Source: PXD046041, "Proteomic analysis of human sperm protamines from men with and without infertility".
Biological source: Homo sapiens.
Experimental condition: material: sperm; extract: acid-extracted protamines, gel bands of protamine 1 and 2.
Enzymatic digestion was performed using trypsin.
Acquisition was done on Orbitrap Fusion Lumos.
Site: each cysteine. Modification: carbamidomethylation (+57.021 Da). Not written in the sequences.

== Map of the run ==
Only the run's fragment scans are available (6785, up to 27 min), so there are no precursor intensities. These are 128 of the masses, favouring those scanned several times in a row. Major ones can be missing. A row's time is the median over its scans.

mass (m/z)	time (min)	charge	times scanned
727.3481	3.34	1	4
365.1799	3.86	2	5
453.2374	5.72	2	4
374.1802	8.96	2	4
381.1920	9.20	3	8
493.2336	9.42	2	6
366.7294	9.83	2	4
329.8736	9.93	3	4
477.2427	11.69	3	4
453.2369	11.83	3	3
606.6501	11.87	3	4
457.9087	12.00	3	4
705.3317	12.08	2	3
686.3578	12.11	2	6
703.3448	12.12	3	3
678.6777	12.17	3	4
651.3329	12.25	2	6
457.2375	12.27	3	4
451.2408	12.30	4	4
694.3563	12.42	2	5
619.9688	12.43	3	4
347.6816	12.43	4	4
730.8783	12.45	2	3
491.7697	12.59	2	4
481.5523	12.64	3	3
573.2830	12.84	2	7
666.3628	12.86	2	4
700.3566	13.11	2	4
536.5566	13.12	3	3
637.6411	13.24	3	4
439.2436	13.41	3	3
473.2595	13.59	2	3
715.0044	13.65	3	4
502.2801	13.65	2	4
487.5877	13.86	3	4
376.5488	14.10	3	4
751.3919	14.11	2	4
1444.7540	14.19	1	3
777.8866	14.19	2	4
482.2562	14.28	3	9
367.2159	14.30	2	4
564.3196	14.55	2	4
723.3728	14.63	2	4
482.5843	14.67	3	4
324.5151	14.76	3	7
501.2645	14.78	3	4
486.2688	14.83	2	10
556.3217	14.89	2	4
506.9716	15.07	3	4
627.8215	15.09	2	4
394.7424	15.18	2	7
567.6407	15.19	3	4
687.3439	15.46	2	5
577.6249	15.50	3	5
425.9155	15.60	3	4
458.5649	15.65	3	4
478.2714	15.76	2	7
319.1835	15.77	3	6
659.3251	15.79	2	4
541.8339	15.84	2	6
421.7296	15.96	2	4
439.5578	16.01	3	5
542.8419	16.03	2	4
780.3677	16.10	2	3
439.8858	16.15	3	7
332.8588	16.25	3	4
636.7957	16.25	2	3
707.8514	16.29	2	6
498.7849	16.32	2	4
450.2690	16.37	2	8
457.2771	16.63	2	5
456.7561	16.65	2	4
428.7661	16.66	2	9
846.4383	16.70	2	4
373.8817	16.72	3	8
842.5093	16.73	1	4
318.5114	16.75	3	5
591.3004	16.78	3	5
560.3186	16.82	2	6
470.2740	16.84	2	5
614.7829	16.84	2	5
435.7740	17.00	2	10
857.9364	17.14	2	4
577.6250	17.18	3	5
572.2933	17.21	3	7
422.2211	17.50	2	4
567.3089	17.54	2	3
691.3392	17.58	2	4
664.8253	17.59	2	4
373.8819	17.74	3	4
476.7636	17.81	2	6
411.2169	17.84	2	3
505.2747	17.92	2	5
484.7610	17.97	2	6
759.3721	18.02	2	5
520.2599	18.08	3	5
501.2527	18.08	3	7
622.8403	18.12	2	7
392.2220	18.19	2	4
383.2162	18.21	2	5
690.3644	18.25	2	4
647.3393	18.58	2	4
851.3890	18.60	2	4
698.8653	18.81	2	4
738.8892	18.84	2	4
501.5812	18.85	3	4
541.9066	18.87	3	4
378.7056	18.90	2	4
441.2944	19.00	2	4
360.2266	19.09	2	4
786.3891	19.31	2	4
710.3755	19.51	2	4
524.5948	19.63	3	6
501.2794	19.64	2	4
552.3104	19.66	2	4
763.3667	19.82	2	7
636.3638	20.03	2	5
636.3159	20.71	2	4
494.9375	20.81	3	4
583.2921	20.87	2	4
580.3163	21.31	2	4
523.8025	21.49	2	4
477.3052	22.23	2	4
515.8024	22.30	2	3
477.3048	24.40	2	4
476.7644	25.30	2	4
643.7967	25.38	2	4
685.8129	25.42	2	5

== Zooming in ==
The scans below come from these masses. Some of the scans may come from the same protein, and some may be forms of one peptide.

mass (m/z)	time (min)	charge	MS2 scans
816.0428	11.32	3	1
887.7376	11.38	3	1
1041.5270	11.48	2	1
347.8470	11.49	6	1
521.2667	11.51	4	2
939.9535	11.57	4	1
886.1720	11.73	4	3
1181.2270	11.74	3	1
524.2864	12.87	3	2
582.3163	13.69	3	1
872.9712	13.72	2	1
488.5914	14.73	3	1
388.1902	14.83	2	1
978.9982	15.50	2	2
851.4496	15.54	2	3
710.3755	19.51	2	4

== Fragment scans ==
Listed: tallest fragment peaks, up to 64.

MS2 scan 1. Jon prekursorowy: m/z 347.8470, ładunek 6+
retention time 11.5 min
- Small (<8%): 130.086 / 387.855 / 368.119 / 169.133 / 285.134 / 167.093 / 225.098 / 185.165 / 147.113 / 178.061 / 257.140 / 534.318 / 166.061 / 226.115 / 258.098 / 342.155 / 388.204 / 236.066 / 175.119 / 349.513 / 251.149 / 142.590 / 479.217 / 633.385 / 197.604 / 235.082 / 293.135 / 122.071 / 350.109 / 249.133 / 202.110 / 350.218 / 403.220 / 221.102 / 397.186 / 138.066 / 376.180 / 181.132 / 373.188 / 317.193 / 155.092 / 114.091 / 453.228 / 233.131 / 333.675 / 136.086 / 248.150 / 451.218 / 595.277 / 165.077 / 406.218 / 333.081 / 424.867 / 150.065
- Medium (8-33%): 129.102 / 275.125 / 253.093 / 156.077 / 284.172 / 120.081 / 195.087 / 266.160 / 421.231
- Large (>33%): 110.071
Peak identities:
| m/z | ion |
|---|---|
| 147.113 | y1 |
| 284.172 | y2 |
| 142.590 | y2++ |
| 421.231 | y3 |
| 534.318 | y4 |
| 633.385 | y5 |
| 317.193 | y5++ |
| 253.093 | b2 |
| 368.119 | b3 |
| 195.087 | b5+++ |
| 595.277 | b10++ |
| 397.186 | b10+++ |
| 129.102 | y1-H2O |
| 130.086 | y1-NH3 |
| 266.160 | y2-H2O |
| 403.220 | y3-H2O |
| 235.082 | b2-H2O |
| 350.109 | b3-H2O |
| 225.098 | a2 |
| 251.149 | int. IH |
| 257.140 | int. HF-CO |
| 275.125 | int. HH |
| 285.134 | int. HF |
| 342.155 | int. GHF |
| 350.218 | int. VIH |
| 479.217 | int. GHFH |
| 110.071 | H immonium |
| 120.081 | F immonium |
First choice: DHDKSKGHFHM(+15.99)IVIHHK - very strong
Source protein: Semenogelin-2 (SEMG2, Q02383)

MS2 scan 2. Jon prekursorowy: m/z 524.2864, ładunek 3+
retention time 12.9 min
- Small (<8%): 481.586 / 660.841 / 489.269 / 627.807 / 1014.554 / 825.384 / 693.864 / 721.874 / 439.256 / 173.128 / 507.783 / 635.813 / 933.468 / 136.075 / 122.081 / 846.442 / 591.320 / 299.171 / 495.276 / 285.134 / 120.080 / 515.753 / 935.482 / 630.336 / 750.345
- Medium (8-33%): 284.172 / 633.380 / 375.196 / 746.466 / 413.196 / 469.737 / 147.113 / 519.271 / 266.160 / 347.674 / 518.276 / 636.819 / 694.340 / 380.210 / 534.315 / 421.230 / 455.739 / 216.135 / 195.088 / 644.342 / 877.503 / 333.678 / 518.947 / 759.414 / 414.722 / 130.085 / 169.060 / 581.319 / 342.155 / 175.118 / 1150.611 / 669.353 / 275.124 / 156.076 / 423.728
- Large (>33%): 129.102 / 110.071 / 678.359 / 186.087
Against scan 1, the neutral mass is about 511.20 Da lighter. Recurring here: that scan's y1, y2, y3, y4 and y5.
Peak identities:
| m/z | ion |
|---|---|
| 147.113 | y1 |
| 284.172 | y2 |
| 421.230 | y3 |
| 534.315 | y4 |
| 633.380 | y5 |
| 746.466 | y6 |
| 877.503 | y7 |
| 439.256 | y7++ |
| 1014.554 | y8 |
| 507.783 | y8++ |
| 581.319 | y9++ |
| 678.359 | y11++ |
| 495.276 | y12+++ |
| 216.135 | b2 |
| 694.340 | b6 |
| 347.674 | b6++ |
| 825.384 | b7 |
| 413.196 | b7++ |
| 469.737 | b8++ |
| 519.271 | b9++ |
| 1150.611 | b10 |
| 644.342 | b11++ |
| 129.102 | y1-H2O |
| 130.085 | y1-NH3 |
| 266.160 | y2-H2O |
| 518.276 | p-H2O+++ |
| 195.088 | int. GH |
| 275.124 | int. HH |
| 285.134 | int. HF |
| 342.155 | int. GHF |
| 110.071 | H immonium |
| 120.080 | F immonium |
First choice: SKGHFHMIVIHHK - very strong
Source protein: Semenogelin-2 (SEMG2, Q02383)

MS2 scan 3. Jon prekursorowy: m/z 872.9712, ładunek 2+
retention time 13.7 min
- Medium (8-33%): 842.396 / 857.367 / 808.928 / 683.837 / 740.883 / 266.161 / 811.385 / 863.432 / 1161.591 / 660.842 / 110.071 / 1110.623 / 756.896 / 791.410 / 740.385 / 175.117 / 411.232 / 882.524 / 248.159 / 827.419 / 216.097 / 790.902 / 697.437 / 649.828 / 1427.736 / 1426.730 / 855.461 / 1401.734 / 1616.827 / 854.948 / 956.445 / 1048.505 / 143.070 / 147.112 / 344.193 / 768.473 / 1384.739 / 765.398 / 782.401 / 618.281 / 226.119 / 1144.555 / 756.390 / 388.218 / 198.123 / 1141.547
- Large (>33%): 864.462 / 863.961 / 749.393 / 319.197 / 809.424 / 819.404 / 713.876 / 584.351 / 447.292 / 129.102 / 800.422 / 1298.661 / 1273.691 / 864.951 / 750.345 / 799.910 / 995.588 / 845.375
Peak identities:
| m/z | ion |
|---|---|
| 147.112 | y1 |
| 248.159 | y2 |
| 319.197 | y3 |
| 447.292 | y4 |
| 584.351 | y5 |
| 697.437 | y6 |
| 768.473 | y7 |
| 882.524 | y8 |
| 995.588 | y9 |
| 1110.623 | y10 |
| 1273.691 | y11 |
| 1401.734 | y12 |
| 765.398 | y13++ |
| 1616.827 | y14 |
| 808.928 | y14++ |
| 344.193 | b3 |
| 750.345 | b6 |
| 863.432 | b7 |
| 1048.505 | b9 |
| 1161.591 | b10 |
| 1298.661 | b11 |
| 649.828 | b11++ |
| 1426.730 | b12 |
| 713.876 | b12++ |
| 749.393 | b13++ |
| 799.910 | b14++ |
| 129.102 | y1-H2O |
| 1384.739 | y12-NH3 |
| 756.390 | y13-H2O++ |
| 756.896 | y13-NH3++ |
| 800.422 | y14-NH3++ |
| 198.123 | b2-H2O |
| 618.281 | b5-NH3 |
| 1144.555 | b10-NH3 |
| 740.385 | b13-H2O++ |
| 740.883 | b13-NH3++ |
| 790.902 | b14-H2O++ |
| 791.410 | b14-NH3++ |
| 863.961 | p-H2O++ |
| 864.462 | p-NH3++ |
| 216.097 | int. SQ |
| 266.161 | int. HK |
| 110.071 | H immonium |
| 809.424 | y14++ isotope |
| 1427.736 | b12 isotope |
First choice: KSQQYDLNALHKATK - very strong
Source protein: Semenogelin-2 (SEMG2, Q02383)

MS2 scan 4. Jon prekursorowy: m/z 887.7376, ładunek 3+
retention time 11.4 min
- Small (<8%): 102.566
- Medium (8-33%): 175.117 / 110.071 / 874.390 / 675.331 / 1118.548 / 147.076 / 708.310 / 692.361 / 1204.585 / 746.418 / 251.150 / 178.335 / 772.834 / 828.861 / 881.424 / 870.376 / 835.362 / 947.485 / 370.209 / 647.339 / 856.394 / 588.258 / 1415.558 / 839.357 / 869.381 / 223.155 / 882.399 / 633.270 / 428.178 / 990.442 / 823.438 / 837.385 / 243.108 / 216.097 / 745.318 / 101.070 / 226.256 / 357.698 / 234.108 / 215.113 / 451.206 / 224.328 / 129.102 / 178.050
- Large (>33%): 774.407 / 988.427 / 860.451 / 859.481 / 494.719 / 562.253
Peak identities:
| m/z | ion |
|---|---|
| 147.076 | y1 |
| 234.108 | y2 |
| 860.451 | y9 |
| 947.485 | y10 |
| 1118.548 | y12 |
| 837.385 | y17++ |
| 243.108 | b3 |
| 451.206 | b5 |
| 588.258 | b6 |
| 874.390 | b9 |
| 988.427 | b10 |
| 494.719 | b10++ |
| 708.310 | b14++ |
| 216.097 | y2-H2O |
| 828.861 | y17-NH3++ |
| 856.394 | b9-H2O |
| 215.113 | a3 |
| 370.209 | int. PSGK |
| 428.178 | int. PSQD |
| 101.070 | Q immonium |
| 110.071 | H immonium |
First choice: GGQAHHGTQNPSQDQGNSPSGKGLSSQ - strong
Source protein: Semenogelin-2 (SEMG2, Q02383)

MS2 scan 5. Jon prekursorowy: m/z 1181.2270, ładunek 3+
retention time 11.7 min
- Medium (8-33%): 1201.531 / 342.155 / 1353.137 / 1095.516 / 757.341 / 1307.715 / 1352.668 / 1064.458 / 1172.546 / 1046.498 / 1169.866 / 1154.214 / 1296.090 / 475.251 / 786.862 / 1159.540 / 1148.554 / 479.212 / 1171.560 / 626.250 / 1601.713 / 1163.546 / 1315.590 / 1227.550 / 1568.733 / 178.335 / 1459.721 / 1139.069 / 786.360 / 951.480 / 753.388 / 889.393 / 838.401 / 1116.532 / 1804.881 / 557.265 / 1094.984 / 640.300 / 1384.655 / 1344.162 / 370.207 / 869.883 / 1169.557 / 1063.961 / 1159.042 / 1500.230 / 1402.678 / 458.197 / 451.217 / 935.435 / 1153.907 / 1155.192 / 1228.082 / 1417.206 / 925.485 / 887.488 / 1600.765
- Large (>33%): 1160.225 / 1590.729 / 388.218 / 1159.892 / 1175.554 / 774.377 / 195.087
Peak identities:
| m/z | ion |
|---|---|
| 388.218 | y4 |
| 475.251 | y5 |
| 774.377 | y8 |
| 889.393 | y9 |
| 1201.531 | y12 |
| 1315.590 | y13 |
| 1601.713 | y16 |
| 869.883 | y17++ |
| 1094.984 | y22++ |
| 1159.042 | y23++ |
| 1227.550 | y24++ |
| 1296.090 | y25++ |
| 1600.765 | y30++ |
| 1116.532 | y31+++ |
| 195.087 | b2 |
| 342.155 | b3 |
| 479.212 | b4 |
| 626.250 | b5 |
| 838.401 | b7 |
| 951.480 | b8 |
| 1384.655 | b25++ |
| 370.207 | y4-H2O |
| 757.341 | y8-NH3 |
| 887.488 | b8-CH4SO |
| 1568.733 | b29-H2O++ |
| 451.217 | a4 |
| 1159.892 | p-CH4SO+++ |
| 1175.554 | p-NH3+++ |
| 1159.540 | y23++ isotope |
| 1160.225 | p-CH4SO+++ isotope |
First choice: GHFHM(+15.99)IVIHHKGGQAHHGTQNPSQDQGNSPSGK - very strong
Source protein: Semenogelin-2 (SEMG2, Q02383)

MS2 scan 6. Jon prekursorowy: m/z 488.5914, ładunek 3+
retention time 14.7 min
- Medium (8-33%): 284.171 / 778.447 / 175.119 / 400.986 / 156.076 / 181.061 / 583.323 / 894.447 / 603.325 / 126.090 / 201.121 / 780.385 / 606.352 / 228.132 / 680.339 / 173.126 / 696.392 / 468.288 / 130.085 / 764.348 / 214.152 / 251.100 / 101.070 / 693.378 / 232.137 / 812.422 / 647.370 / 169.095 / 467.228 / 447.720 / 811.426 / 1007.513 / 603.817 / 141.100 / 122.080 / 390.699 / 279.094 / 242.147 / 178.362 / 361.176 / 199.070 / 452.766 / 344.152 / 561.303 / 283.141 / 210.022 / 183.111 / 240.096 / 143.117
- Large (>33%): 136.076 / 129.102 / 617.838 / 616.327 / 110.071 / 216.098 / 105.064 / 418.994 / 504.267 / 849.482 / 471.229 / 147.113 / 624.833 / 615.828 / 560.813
Peak identities:
| m/z | ion |
|---|---|
| 175.119 | y1 |
| 232.137 | y2 |
| 361.176 | y3 |
| 780.385 | y6 |
| 390.699 | y6++ |
| 894.447 | y7 |
| 447.720 | y7++ |
| 1007.513 | y8 |
| 504.267 | y8++ |
| 560.813 | y9++ |
| 624.833 | y10++ |
| 216.098 | b2 |
| 344.152 | b3 |
| 471.229 | y4-H2O |
| 615.828 | y10-H2O++ |
| 616.327 | y10-NH3++ |
| 680.339 | y11-NH3++ |
| 199.070 | b2-NH3 |
| 101.070 | Q immonium |
| 136.076 | Y immonium |
First choice: SQQLLNYKQEGR - very strong
Source protein: Semenogelin-2 (SEMG2, Q02383)

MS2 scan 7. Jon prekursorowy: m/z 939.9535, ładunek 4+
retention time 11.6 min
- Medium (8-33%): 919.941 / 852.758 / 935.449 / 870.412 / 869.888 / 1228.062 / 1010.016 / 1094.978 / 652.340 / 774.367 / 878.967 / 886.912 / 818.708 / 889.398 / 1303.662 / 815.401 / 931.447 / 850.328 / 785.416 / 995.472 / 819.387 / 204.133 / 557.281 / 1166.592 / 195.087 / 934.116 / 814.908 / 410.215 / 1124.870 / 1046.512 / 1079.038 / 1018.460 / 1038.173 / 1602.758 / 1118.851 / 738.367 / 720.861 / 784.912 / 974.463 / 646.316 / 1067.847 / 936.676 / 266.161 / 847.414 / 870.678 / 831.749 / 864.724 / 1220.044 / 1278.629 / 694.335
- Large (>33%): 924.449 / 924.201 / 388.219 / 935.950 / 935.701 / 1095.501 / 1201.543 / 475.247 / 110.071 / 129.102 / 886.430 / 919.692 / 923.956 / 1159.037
Relative to scan 5, this peptide measures about 215.13 Da heavier. The peaks in common include scan 5's y4, y5, y8, y9, y12, y17++, y22++ and y23++. Moved by the same mass: that scan's b2 to 410.215 (b4 here), b3 to 557.281 (b5 here), b4 to 694.335 (b6 here), b8 to 1166.592 (b10 here).
Peak identities:
| m/z | ion |
|---|---|
| 204.133 | y2 |
| 388.219 | y4 |
| 475.247 | y5 |
| 646.316 | y7 |
| 774.367 | y8 |
| 889.398 | y9 |
| 1201.543 | y12 |
| 869.888 | y17++ |
| 1094.978 | y22++ |
| 1159.037 | y23++ |
| 818.708 | y24+++ |
| 410.215 | b4 |
| 557.281 | b5 |
| 694.335 | b6 |
| 1166.592 | b10 |
| 1303.662 | b11 |
| 652.340 | b11++ |
| 720.861 | b12++ |
| 784.912 | b13++ |
| 1010.016 | b18++ |
| 738.367 | b20+++ |
| 1278.629 | b23++ |
| 852.758 | b23+++ |
| 129.102 | y1-H2O |
| 923.956 | p-CH4SO++++ |
| 935.449 | p-H2O++++ |
| 935.701 | p-NH3++++ |
| 195.087 | int. GH |
| 266.161 | int. HK |
| 110.071 | H immonium |
| 785.416 | b13++ isotope |
| 924.201 | p-CH4SO++++ isotope |
| 924.449 | p-CH4SO++++ 2nd isotope |
| 935.950 | p-NH3++++ isotope |
First choice: SKGHFHM(+15.99)IVIHHKGGQAHHGTQNPSQDQGNSPSGK - strong
Source protein: Semenogelin-2 (SEMG2, Q02383)

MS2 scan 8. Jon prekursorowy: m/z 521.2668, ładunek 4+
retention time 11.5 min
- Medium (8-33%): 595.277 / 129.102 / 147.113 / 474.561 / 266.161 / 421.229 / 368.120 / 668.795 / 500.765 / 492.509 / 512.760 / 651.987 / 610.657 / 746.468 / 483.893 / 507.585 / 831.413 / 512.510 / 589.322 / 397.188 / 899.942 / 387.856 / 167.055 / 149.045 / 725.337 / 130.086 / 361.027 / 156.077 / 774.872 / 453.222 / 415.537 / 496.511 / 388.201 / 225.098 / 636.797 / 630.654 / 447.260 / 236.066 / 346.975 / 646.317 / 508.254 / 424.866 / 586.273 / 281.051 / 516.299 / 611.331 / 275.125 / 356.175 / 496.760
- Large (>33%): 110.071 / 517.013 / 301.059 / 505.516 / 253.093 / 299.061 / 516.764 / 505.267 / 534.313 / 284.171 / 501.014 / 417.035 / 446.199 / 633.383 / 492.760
The same neutral mass as scan 1, in a different charge state and at about the same time. Recurring here: scan 1's b3, b10++, b10+++, y1, y2, y3, y4 and y5.
Peak identities:
| m/z | ion |
|---|---|
| 147.113 | y1 |
| 284.171 | y2 |
| 421.229 | y3 |
| 534.313 | y4 |
| 633.383 | y5 |
| 746.468 | y6 |
| 589.322 | y9++ |
| 610.657 | y15+++ |
| 492.509 | y16++++ |
| 253.093 | b2 |
| 368.120 | b3 |
| 356.175 | b6++ |
| 595.277 | b10++ |
| 397.188 | b10+++ |
| 668.795 | b11++ |
| 446.199 | b11+++ |
| 725.337 | b12++ |
| 483.893 | b12+++ |
| 774.872 | b13++ |
| 831.413 | b14++ |
| 899.942 | b15++ |
| 129.102 | y1-H2O |
| 130.086 | y1-NH3 |
| 266.161 | y2-H2O |
| 586.273 | b10-H2O++ |
| 225.098 | a2 |
| 505.267 | p-CH4SO++++ |
| 516.764 | p-H2O++++ |
| 517.013 | p-NH3++++ |
| 275.125 | int. HH |
| 110.071 | H immonium |
| 492.760 | y16++++ isotope |
| 505.516 | p-CH4SO++++ isotope |
First choice: DHDKSKGHFHM(+15.99)IVIHHK - very strong
Source protein: Semenogelin-2 (SEMG2, Q02383)

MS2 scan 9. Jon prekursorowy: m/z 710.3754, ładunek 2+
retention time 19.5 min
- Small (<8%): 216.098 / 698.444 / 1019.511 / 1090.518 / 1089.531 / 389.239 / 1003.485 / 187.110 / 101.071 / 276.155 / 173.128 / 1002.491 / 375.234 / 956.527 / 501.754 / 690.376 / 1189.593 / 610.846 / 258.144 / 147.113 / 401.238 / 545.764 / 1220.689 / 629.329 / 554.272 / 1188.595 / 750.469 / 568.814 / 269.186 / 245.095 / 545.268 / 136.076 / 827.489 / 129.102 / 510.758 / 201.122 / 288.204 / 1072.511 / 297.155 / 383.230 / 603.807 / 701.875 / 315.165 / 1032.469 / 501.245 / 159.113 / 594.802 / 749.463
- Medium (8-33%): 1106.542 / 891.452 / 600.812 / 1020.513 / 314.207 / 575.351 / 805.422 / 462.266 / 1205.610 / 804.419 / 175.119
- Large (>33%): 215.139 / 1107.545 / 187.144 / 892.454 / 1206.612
Peak identities:
| m/z | ion |
|---|---|
| 175.119 | y1 |
| 288.204 | y2 |
| 375.234 | y3 |
| 462.266 | y4 |
| 575.351 | y5 |
| 690.376 | y6 |
| 804.419 | y7 |
| 891.452 | y8 |
| 1019.511 | y9 |
| 1106.542 | y10 |
| 1205.610 | y11 |
| 215.139 | b2 |
| 314.207 | b3 |
| 401.238 | b4 |
| 1002.491 | y9-NH3 |
| 383.230 | b4-H2O |
| 187.144 | a2 |
| 173.128 | int. LS-CO |
| 201.122 | int. LS |
| 216.098 | int. SQ |
| 297.155 | int. VSQ-H2O |
| 315.165 | int. VSQ |
| 101.071 | Q immonium |
First choice: TLVSQSNDLSSLR - very strong
Source protein: Sperm acrosome-associated protein 9 (SPACA9, Q96E40)

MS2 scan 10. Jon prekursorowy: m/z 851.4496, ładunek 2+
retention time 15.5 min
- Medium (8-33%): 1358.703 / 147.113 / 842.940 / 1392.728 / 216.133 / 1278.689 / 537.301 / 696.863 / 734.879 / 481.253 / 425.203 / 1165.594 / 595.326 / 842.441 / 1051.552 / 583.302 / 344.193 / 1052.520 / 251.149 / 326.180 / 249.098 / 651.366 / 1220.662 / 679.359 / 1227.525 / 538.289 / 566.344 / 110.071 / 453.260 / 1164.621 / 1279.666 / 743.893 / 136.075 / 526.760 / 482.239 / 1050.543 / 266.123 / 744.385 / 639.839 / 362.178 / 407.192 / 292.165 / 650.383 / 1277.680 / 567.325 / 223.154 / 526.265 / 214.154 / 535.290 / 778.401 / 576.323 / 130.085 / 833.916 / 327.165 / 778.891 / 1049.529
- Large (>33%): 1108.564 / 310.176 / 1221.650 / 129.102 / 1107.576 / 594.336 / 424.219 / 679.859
Peak identities:
| m/z | ion |
|---|---|
| 147.113 | y1 |
| 310.176 | y2 |
| 424.219 | y3 |
| 537.301 | y4 |
| 650.383 | y5 |
| 1051.552 | y9 |
| 526.265 | y9++ |
| 1108.564 | y10 |
| 1221.650 | y11 |
| 1358.703 | y12 |
| 679.859 | y12++ |
| 743.893 | y13++ |
| 216.133 | b2 |
| 344.193 | b3 |
| 481.253 | b4 |
| 594.336 | b5 |
| 651.366 | b6 |
| 1052.520 | b10 |
| 526.760 | b10++ |
| 1165.594 | b11 |
| 583.302 | b11++ |
| 1278.689 | b12 |
| 639.839 | b12++ |
| 1392.728 | b13 |
| 696.863 | b13++ |
| 778.401 | b14++ |
| 129.102 | y1-H2O |
| 130.085 | y1-NH3 |
| 292.165 | y2-H2O |
| 407.192 | y3-NH3 |
| 734.879 | y13-H2O++ |
| 326.180 | b3-H2O |
| 327.165 | b3-NH3 |
| 576.323 | b5-H2O |
| 453.260 | a4 |
| 566.344 | a5 |
| 842.441 | p-H2O++ |
| 842.940 | p-NH3++ |
| 223.154 | int. HL-CO |
| 251.149 | int. HL |
| 266.123 | int. QH |
| 110.071 | H immonium |
| 136.075 | Y immonium |
First choice: SKQHLGGSQQ(+0.98)LLNYK - weak; SKQHLGGSQ(+0.98)QLLNYK - weak
Localization is not certain.
Source protein: Semenogelin-2 (SEMG2, Q02383)

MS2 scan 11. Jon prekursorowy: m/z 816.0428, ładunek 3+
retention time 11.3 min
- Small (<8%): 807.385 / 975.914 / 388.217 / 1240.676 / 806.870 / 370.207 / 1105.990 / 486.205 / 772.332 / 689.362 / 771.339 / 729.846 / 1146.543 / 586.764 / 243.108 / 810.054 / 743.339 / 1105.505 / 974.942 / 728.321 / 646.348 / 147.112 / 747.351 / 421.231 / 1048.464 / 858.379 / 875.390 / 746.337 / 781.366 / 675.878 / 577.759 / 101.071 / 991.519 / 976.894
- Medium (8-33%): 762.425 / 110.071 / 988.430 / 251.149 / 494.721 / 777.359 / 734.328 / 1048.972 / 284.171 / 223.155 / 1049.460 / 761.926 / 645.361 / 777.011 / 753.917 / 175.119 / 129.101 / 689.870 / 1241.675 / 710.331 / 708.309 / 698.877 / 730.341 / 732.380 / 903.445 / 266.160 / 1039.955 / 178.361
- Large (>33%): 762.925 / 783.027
Relative to scan 4, this peptide measures about 215.08 Da lighter. Shared peaks include that scan's b3, b10, b10++ and b14++. Shifted by that mass, divided by the ion's charge: that scan's y9 to 645.361 (y7 here), y12 to 903.445 (y10 here), y17++ to 729.846 (y15++ here).
Peak identities:
| m/z | ion |
|---|---|
| 645.361 | y7 |
| 732.380 | y8 |
| 903.445 | y10 |
| 1146.543 | y12 |
| 729.846 | y15++ |
| 243.108 | b3 |
| 746.337 | b8 |
| 988.430 | b10 |
| 494.721 | b10++ |
| 586.764 | b12++ |
| 708.309 | b14++ |
| 772.332 | b15++ |
| 728.321 | b8-H2O |
| 486.205 | b10-NH3++ |
| 577.759 | b12-H2O++ |
| 1105.505 | b23-H2O++ |
| 1105.990 | b23-NH3++ |
| 810.054 | p-H2O+++ |
| 370.207 | int. PSGK |
| 101.071 | Q immonium |
| 110.071 | H immonium |
| 730.341 | y15++ isotope |
First choice: GGQAHHGTQNPSQDQGNSPSGKGLS - strong
Source protein: Semenogelin-2 (SEMG2, Q02383)

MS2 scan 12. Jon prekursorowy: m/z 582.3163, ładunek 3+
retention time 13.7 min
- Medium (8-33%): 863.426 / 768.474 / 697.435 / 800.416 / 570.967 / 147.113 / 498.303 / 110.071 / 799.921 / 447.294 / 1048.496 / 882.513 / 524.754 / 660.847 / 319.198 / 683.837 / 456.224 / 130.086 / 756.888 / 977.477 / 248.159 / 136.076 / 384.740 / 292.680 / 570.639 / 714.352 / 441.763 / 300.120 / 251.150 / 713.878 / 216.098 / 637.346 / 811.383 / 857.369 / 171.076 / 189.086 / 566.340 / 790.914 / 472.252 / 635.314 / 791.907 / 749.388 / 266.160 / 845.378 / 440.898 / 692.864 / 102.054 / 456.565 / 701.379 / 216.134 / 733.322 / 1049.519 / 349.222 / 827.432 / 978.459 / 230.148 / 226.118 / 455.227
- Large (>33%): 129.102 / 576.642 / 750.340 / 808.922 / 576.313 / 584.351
The same neutral mass as scan 3, at another charge and at about the same time. The peaks in common include that scan's y2, y3, y4, y5, y6, y7, y8 and y14++.
Peak identities:
| m/z | ion |
|---|---|
| 147.113 | y1 |
| 248.159 | y2 |
| 319.198 | y3 |
| 447.294 | y4 |
| 584.351 | y5 |
| 292.680 | y5++ |
| 697.435 | y6 |
| 349.222 | y6++ |
| 768.474 | y7 |
| 384.740 | y7++ |
| 882.513 | y8 |
| 441.763 | y8++ |
| 498.303 | y9++ |
| 637.346 | y11++ |
| 701.379 | y12++ |
| 808.922 | y14++ |
| 216.134 | b2 |
| 472.252 | b4 |
| 635.314 | b5 |
| 750.340 | b6 |
| 863.426 | b7 |
| 977.477 | b8 |
| 1048.496 | b9 |
| 524.754 | b9++ |
| 713.878 | b12++ |
| 749.388 | b13++ |
| 799.921 | b14++ |
| 129.102 | y1-H2O |
| 130.086 | y1-NH3 |
| 230.148 | y2-H2O |
| 566.340 | y5-H2O |
| 692.864 | y12-NH3++ |
| 756.888 | y13-NH3++ |
| 800.416 | y14-NH3++ |
| 455.227 | b4-NH3 |
| 733.322 | b6-NH3 |
| 790.914 | b14-H2O++ |
| 576.313 | p-H2O+++ |
| 576.642 | p-NH3+++ |
| 216.098 | int. SQ |
| 251.150 | int. LH |
| 266.160 | int. HK |
| 110.071 | H immonium |
| 136.076 | Y immonium |
First choice: KSQQYDLNALHKATK - very strong
Source protein: Semenogelin-2 (SEMG2, Q02383)

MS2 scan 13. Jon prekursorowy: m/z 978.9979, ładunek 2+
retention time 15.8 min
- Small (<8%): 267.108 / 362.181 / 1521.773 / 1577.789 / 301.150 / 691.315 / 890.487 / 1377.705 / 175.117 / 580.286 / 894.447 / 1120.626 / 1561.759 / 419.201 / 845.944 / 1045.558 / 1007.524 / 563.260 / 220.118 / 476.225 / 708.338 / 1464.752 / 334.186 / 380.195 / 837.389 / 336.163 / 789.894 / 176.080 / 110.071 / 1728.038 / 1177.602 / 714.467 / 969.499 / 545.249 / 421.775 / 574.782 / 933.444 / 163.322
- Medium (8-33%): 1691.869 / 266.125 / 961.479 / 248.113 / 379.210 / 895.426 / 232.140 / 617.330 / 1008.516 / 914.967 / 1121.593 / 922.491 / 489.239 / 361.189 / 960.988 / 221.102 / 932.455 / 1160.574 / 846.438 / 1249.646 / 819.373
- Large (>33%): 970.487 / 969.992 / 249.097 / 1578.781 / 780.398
Against scan 6, this peptide measures about 493.23 Da heavier. The peaks in common include scan 6's y1, y2 and y6.
Peak identities:
| m/z | ion |
|---|---|
| 175.117 | y1 |
| 232.140 | y2 |
| 361.189 | y3 |
| 489.239 | y4 |
| 617.330 | y5 |
| 780.398 | y6 |
| 895.426 | y7 |
| 1008.516 | y8 |
| 1121.593 | y9 |
| 1249.646 | y10 |
| 1377.705 | y11 |
| 1464.752 | y12 |
| 1521.773 | y13 |
| 1578.781 | y14 |
| 789.894 | y14++ |
| 1691.869 | y15 |
| 846.438 | y15++ |
| 914.967 | y16++ |
| 266.125 | b2 |
| 379.210 | b3 |
| 580.286 | b6 |
| 708.338 | b7 |
| 1177.602 | b11 |
| 1561.759 | y14-NH3 |
| 248.113 | b2-H2O |
| 249.097 | b2-NH3 |
| 362.181 | b3-NH3 |
| 419.201 | b4-NH3 |
| 476.225 | b5-NH3 |
| 563.260 | b6-NH3 |
| 691.315 | b7-NH3 |
| 819.373 | b8-NH3 |
| 932.455 | b9-NH3 |
| 1045.558 | b10-NH3 |
| 1160.574 | b11-NH3 |
| 969.992 | p-H2O++ |
| 970.487 | p-NH3++ |
| 110.071 | H immonium |
First choice: QHLGGSQQLLN(+0.98)YKQEGR - moderate; QHLGGSQQ(+0.98)LLNYKQEGR - very weak
Localization is not certain.
Source protein: Semenogelin-2 (SEMG2, Q02383)

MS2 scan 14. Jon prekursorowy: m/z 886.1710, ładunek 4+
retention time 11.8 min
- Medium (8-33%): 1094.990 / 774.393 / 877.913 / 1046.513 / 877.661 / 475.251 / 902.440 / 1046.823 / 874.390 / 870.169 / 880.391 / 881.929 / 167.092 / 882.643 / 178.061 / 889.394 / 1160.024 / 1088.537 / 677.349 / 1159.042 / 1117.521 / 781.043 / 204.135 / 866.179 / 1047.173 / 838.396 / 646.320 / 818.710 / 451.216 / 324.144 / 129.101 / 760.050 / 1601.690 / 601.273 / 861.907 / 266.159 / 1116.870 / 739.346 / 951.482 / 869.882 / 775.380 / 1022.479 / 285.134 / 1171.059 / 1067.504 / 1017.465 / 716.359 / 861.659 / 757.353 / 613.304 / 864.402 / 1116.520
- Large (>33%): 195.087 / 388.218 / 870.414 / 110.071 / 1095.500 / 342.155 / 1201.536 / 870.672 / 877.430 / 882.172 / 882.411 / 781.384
The same neutral mass as scan 5, at another charge and at about the same time. The peaks in common include that scan's y5, y9, y12, y16, y17++, y22++, y23++ and y31+++.
Peak identities:
| m/z | ion |
|---|---|
| 204.135 | y2 |
| 388.218 | y4 |
| 475.251 | y5 |
| 646.320 | y7 |
| 889.394 | y9 |
| 1017.465 | y10 |
| 1201.536 | y12 |
| 601.273 | y12++ |
| 1601.690 | y16 |
| 869.882 | y17++ |
| 1094.990 | y22++ |
| 1159.042 | y23++ |
| 818.710 | y24+++ |
| 864.402 | y25+++ |
| 1067.504 | y30+++ |
| 1116.520 | y31+++ |
| 195.087 | b2 |
| 342.155 | b3 |
| 739.346 | b6 |
| 838.396 | b7 |
| 951.482 | b8 |
| 1088.537 | b9 |
| 613.304 | b10++ |
| 677.349 | b11++ |
| 902.440 | b16++ |
| 1171.059 | b21++ |
| 781.043 | b21+++ |
| 129.101 | y1-H2O |
| 757.353 | y8-NH3 |
| 324.144 | b3-H2O |
| 167.092 | a2 |
| 870.169 | p-CH4SO++++ |
| 881.929 | p-NH3++++ |
| 266.159 | int. HK |
| 285.134 | int. HF |
| 110.071 | H immonium |
| 781.384 | b21+++ isotope |
| 870.414 | p-CH4SO++++ isotope |
| 870.672 | p-CH4SO++++ 2nd isotope |
| 1095.500 | y22++ isotope |
First choice: GHFHM(+15.99)IVIHHKGGQAHHGTQNPSQDQGNSPSGK - very strong
Source protein: Semenogelin-2 (SEMG2, Q02383)

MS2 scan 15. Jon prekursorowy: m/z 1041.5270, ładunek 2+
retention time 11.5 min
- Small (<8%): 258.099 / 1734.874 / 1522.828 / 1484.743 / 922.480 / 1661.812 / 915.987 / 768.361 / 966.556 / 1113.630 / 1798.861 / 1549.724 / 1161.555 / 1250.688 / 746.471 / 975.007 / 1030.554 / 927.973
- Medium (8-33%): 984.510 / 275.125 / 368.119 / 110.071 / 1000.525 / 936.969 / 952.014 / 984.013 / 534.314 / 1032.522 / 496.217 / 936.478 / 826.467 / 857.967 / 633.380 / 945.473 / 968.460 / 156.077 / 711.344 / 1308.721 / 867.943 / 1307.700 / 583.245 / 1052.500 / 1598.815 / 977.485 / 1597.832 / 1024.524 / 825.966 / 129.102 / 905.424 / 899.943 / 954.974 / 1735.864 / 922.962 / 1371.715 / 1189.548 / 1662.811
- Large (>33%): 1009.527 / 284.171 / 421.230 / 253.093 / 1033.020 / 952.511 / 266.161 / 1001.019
The same neutral mass as scan 1, in a different charge state and at about the same time. Recurring here: that scan's b2, b3, y2, y3, y4 and y5.
Peak identities:
| m/z | ion |
|---|---|
| 284.171 | y2 |
| 421.230 | y3 |
| 534.314 | y4 |
| 633.380 | y5 |
| 746.471 | y6 |
| 1030.554 | y8 |
| 1371.715 | y11 |
| 857.967 | y14++ |
| 984.013 | y16++ |
| 253.093 | b2 |
| 368.119 | b3 |
| 496.217 | b4 |
| 583.245 | b5 |
| 711.344 | b6 |
| 768.361 | b7 |
| 905.424 | b8 |
| 1052.500 | b9 |
| 1189.548 | b10 |
| 1661.812 | b14 |
| 1798.861 | b15 |
| 899.943 | b15++ |
| 968.460 | b16++ |
| 129.102 | y1-H2O |
| 266.161 | y2-H2O |
| 966.556 | y8-CH4SO |
| 1113.630 | y9-CH4SO |
| 1250.688 | y10-CH4SO |
| 1522.828 | y13-CH4SO |
| 825.966 | y14-CH4SO++ |
| 952.014 | y16-CH4SO++ |
| 975.007 | y16-H2O++ |
| 1484.743 | b13-CH4SO |
| 1734.874 | b15-CH4SO |
| 1161.555 | a10 |
| 1009.527 | p-CH4SO++ |
| 1032.522 | p-H2O++ |
| 1033.020 | p-NH3++ |
| 275.125 | int. HH |
| 110.071 | H immonium |
| 826.467 | y14-CH4SO++ isotope |
| 952.511 | y16-CH4SO++ isotope |
| 984.510 | y16++ isotope |
| 1662.811 | b14 isotope |
| 1735.864 | b15-CH4SO isotope |
First choice: DHDKSKGHFHM(+15.99)IVIHHK - very strong
Source protein: Semenogelin-2 (SEMG2, Q02383)

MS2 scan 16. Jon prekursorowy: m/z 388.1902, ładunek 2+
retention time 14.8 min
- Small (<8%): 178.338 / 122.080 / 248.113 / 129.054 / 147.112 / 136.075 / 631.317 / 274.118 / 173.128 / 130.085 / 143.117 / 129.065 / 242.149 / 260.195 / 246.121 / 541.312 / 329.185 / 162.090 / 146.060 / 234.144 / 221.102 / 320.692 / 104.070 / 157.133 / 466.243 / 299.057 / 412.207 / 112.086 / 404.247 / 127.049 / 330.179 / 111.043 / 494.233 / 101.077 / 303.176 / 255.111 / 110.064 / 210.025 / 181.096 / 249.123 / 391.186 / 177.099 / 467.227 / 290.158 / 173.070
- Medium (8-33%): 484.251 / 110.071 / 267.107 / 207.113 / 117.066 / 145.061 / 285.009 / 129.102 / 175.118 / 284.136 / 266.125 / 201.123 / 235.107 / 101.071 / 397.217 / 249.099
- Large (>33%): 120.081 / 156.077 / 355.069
Peak identities:
| m/z | ion |
|---|---|
| 156.077 | y1 |
| 284.136 | y2 |
| 397.217 | y3 |
| 484.251 | y4 |
| 631.317 | y5 |
| 145.061 | b2 |
| 266.125 | y2-H2O |
| 267.107 | y2-NH3 |
| 466.243 | y4-H2O |
| 467.227 | y4-NH3 |
| 127.049 | b2-H2O |
| 274.118 | b3-H2O |
| 117.066 | a2 |
| 173.128 | int. SI-CO |
| 201.123 | int. SI |
| 207.113 | int. SF-CO |
| 235.107 | int. SF |
| 242.149 | int. IQ |
| 101.071 | Q immonium |
| 110.071 | H immonium |
| 120.081 | F immonium |
First choice: GSFSIQH - very strong
Source protein: Semenogelin-2 (SEMG2, Q02383)

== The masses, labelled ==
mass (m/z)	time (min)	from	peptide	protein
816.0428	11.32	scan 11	GGQAHHGTQNPSQDQGNSPSGKGLS	SEMG2
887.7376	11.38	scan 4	GGQAHHGTQNPSQDQGNSPSGKGLSSQ	SEMG2
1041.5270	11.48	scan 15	DHDKSKGHFHM(+15.99)IVIHHK	SEMG2
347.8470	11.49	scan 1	DHDKSKGHFHM(+15.99)IVIHHK	SEMG2
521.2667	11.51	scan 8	DHDKSKGHFHM(+15.99)IVIHHK	SEMG2
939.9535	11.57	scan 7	SKGHFHM(+15.99)IVIHHKGGQAHHGTQNPSQDQGNSPSGK	SEMG2
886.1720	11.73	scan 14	GHFHM(+15.99)IVIHHKGGQAHHGTQNPSQDQGNSPSGK	SEMG2
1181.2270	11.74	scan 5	GHFHM(+15.99)IVIHHKGGQAHHGTQNPSQDQGNSPSGK	SEMG2
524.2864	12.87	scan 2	SKGHFHMIVIHHK	SEMG2
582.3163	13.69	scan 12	KSQQYDLNALHKATK	SEMG2
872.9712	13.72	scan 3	KSQQYDLNALHKATK	SEMG2
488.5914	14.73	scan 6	SQQLLNYKQEGR	SEMG2
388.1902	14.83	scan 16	GSFSIQH	SEMG2
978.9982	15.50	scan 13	QHLGGSQQLLN(+0.98)YKQEGR (site uncertain)	SEMG2
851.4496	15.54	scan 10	SKQHLGGSQQ(+0.98)LLNYK (site uncertain)	SEMG2
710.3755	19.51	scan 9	TLVSQSNDLSSLR	SPACA9

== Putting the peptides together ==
- Scans 1, 2, 3, 4, 5, 6, 7, 8, 10, 11, 12, 13, 14, 15 and 16: 11 peptides of Semenogelin-2 (SEMG2, Q02383). These scans cover residues 61-67 and 81-158 of its 582 residues.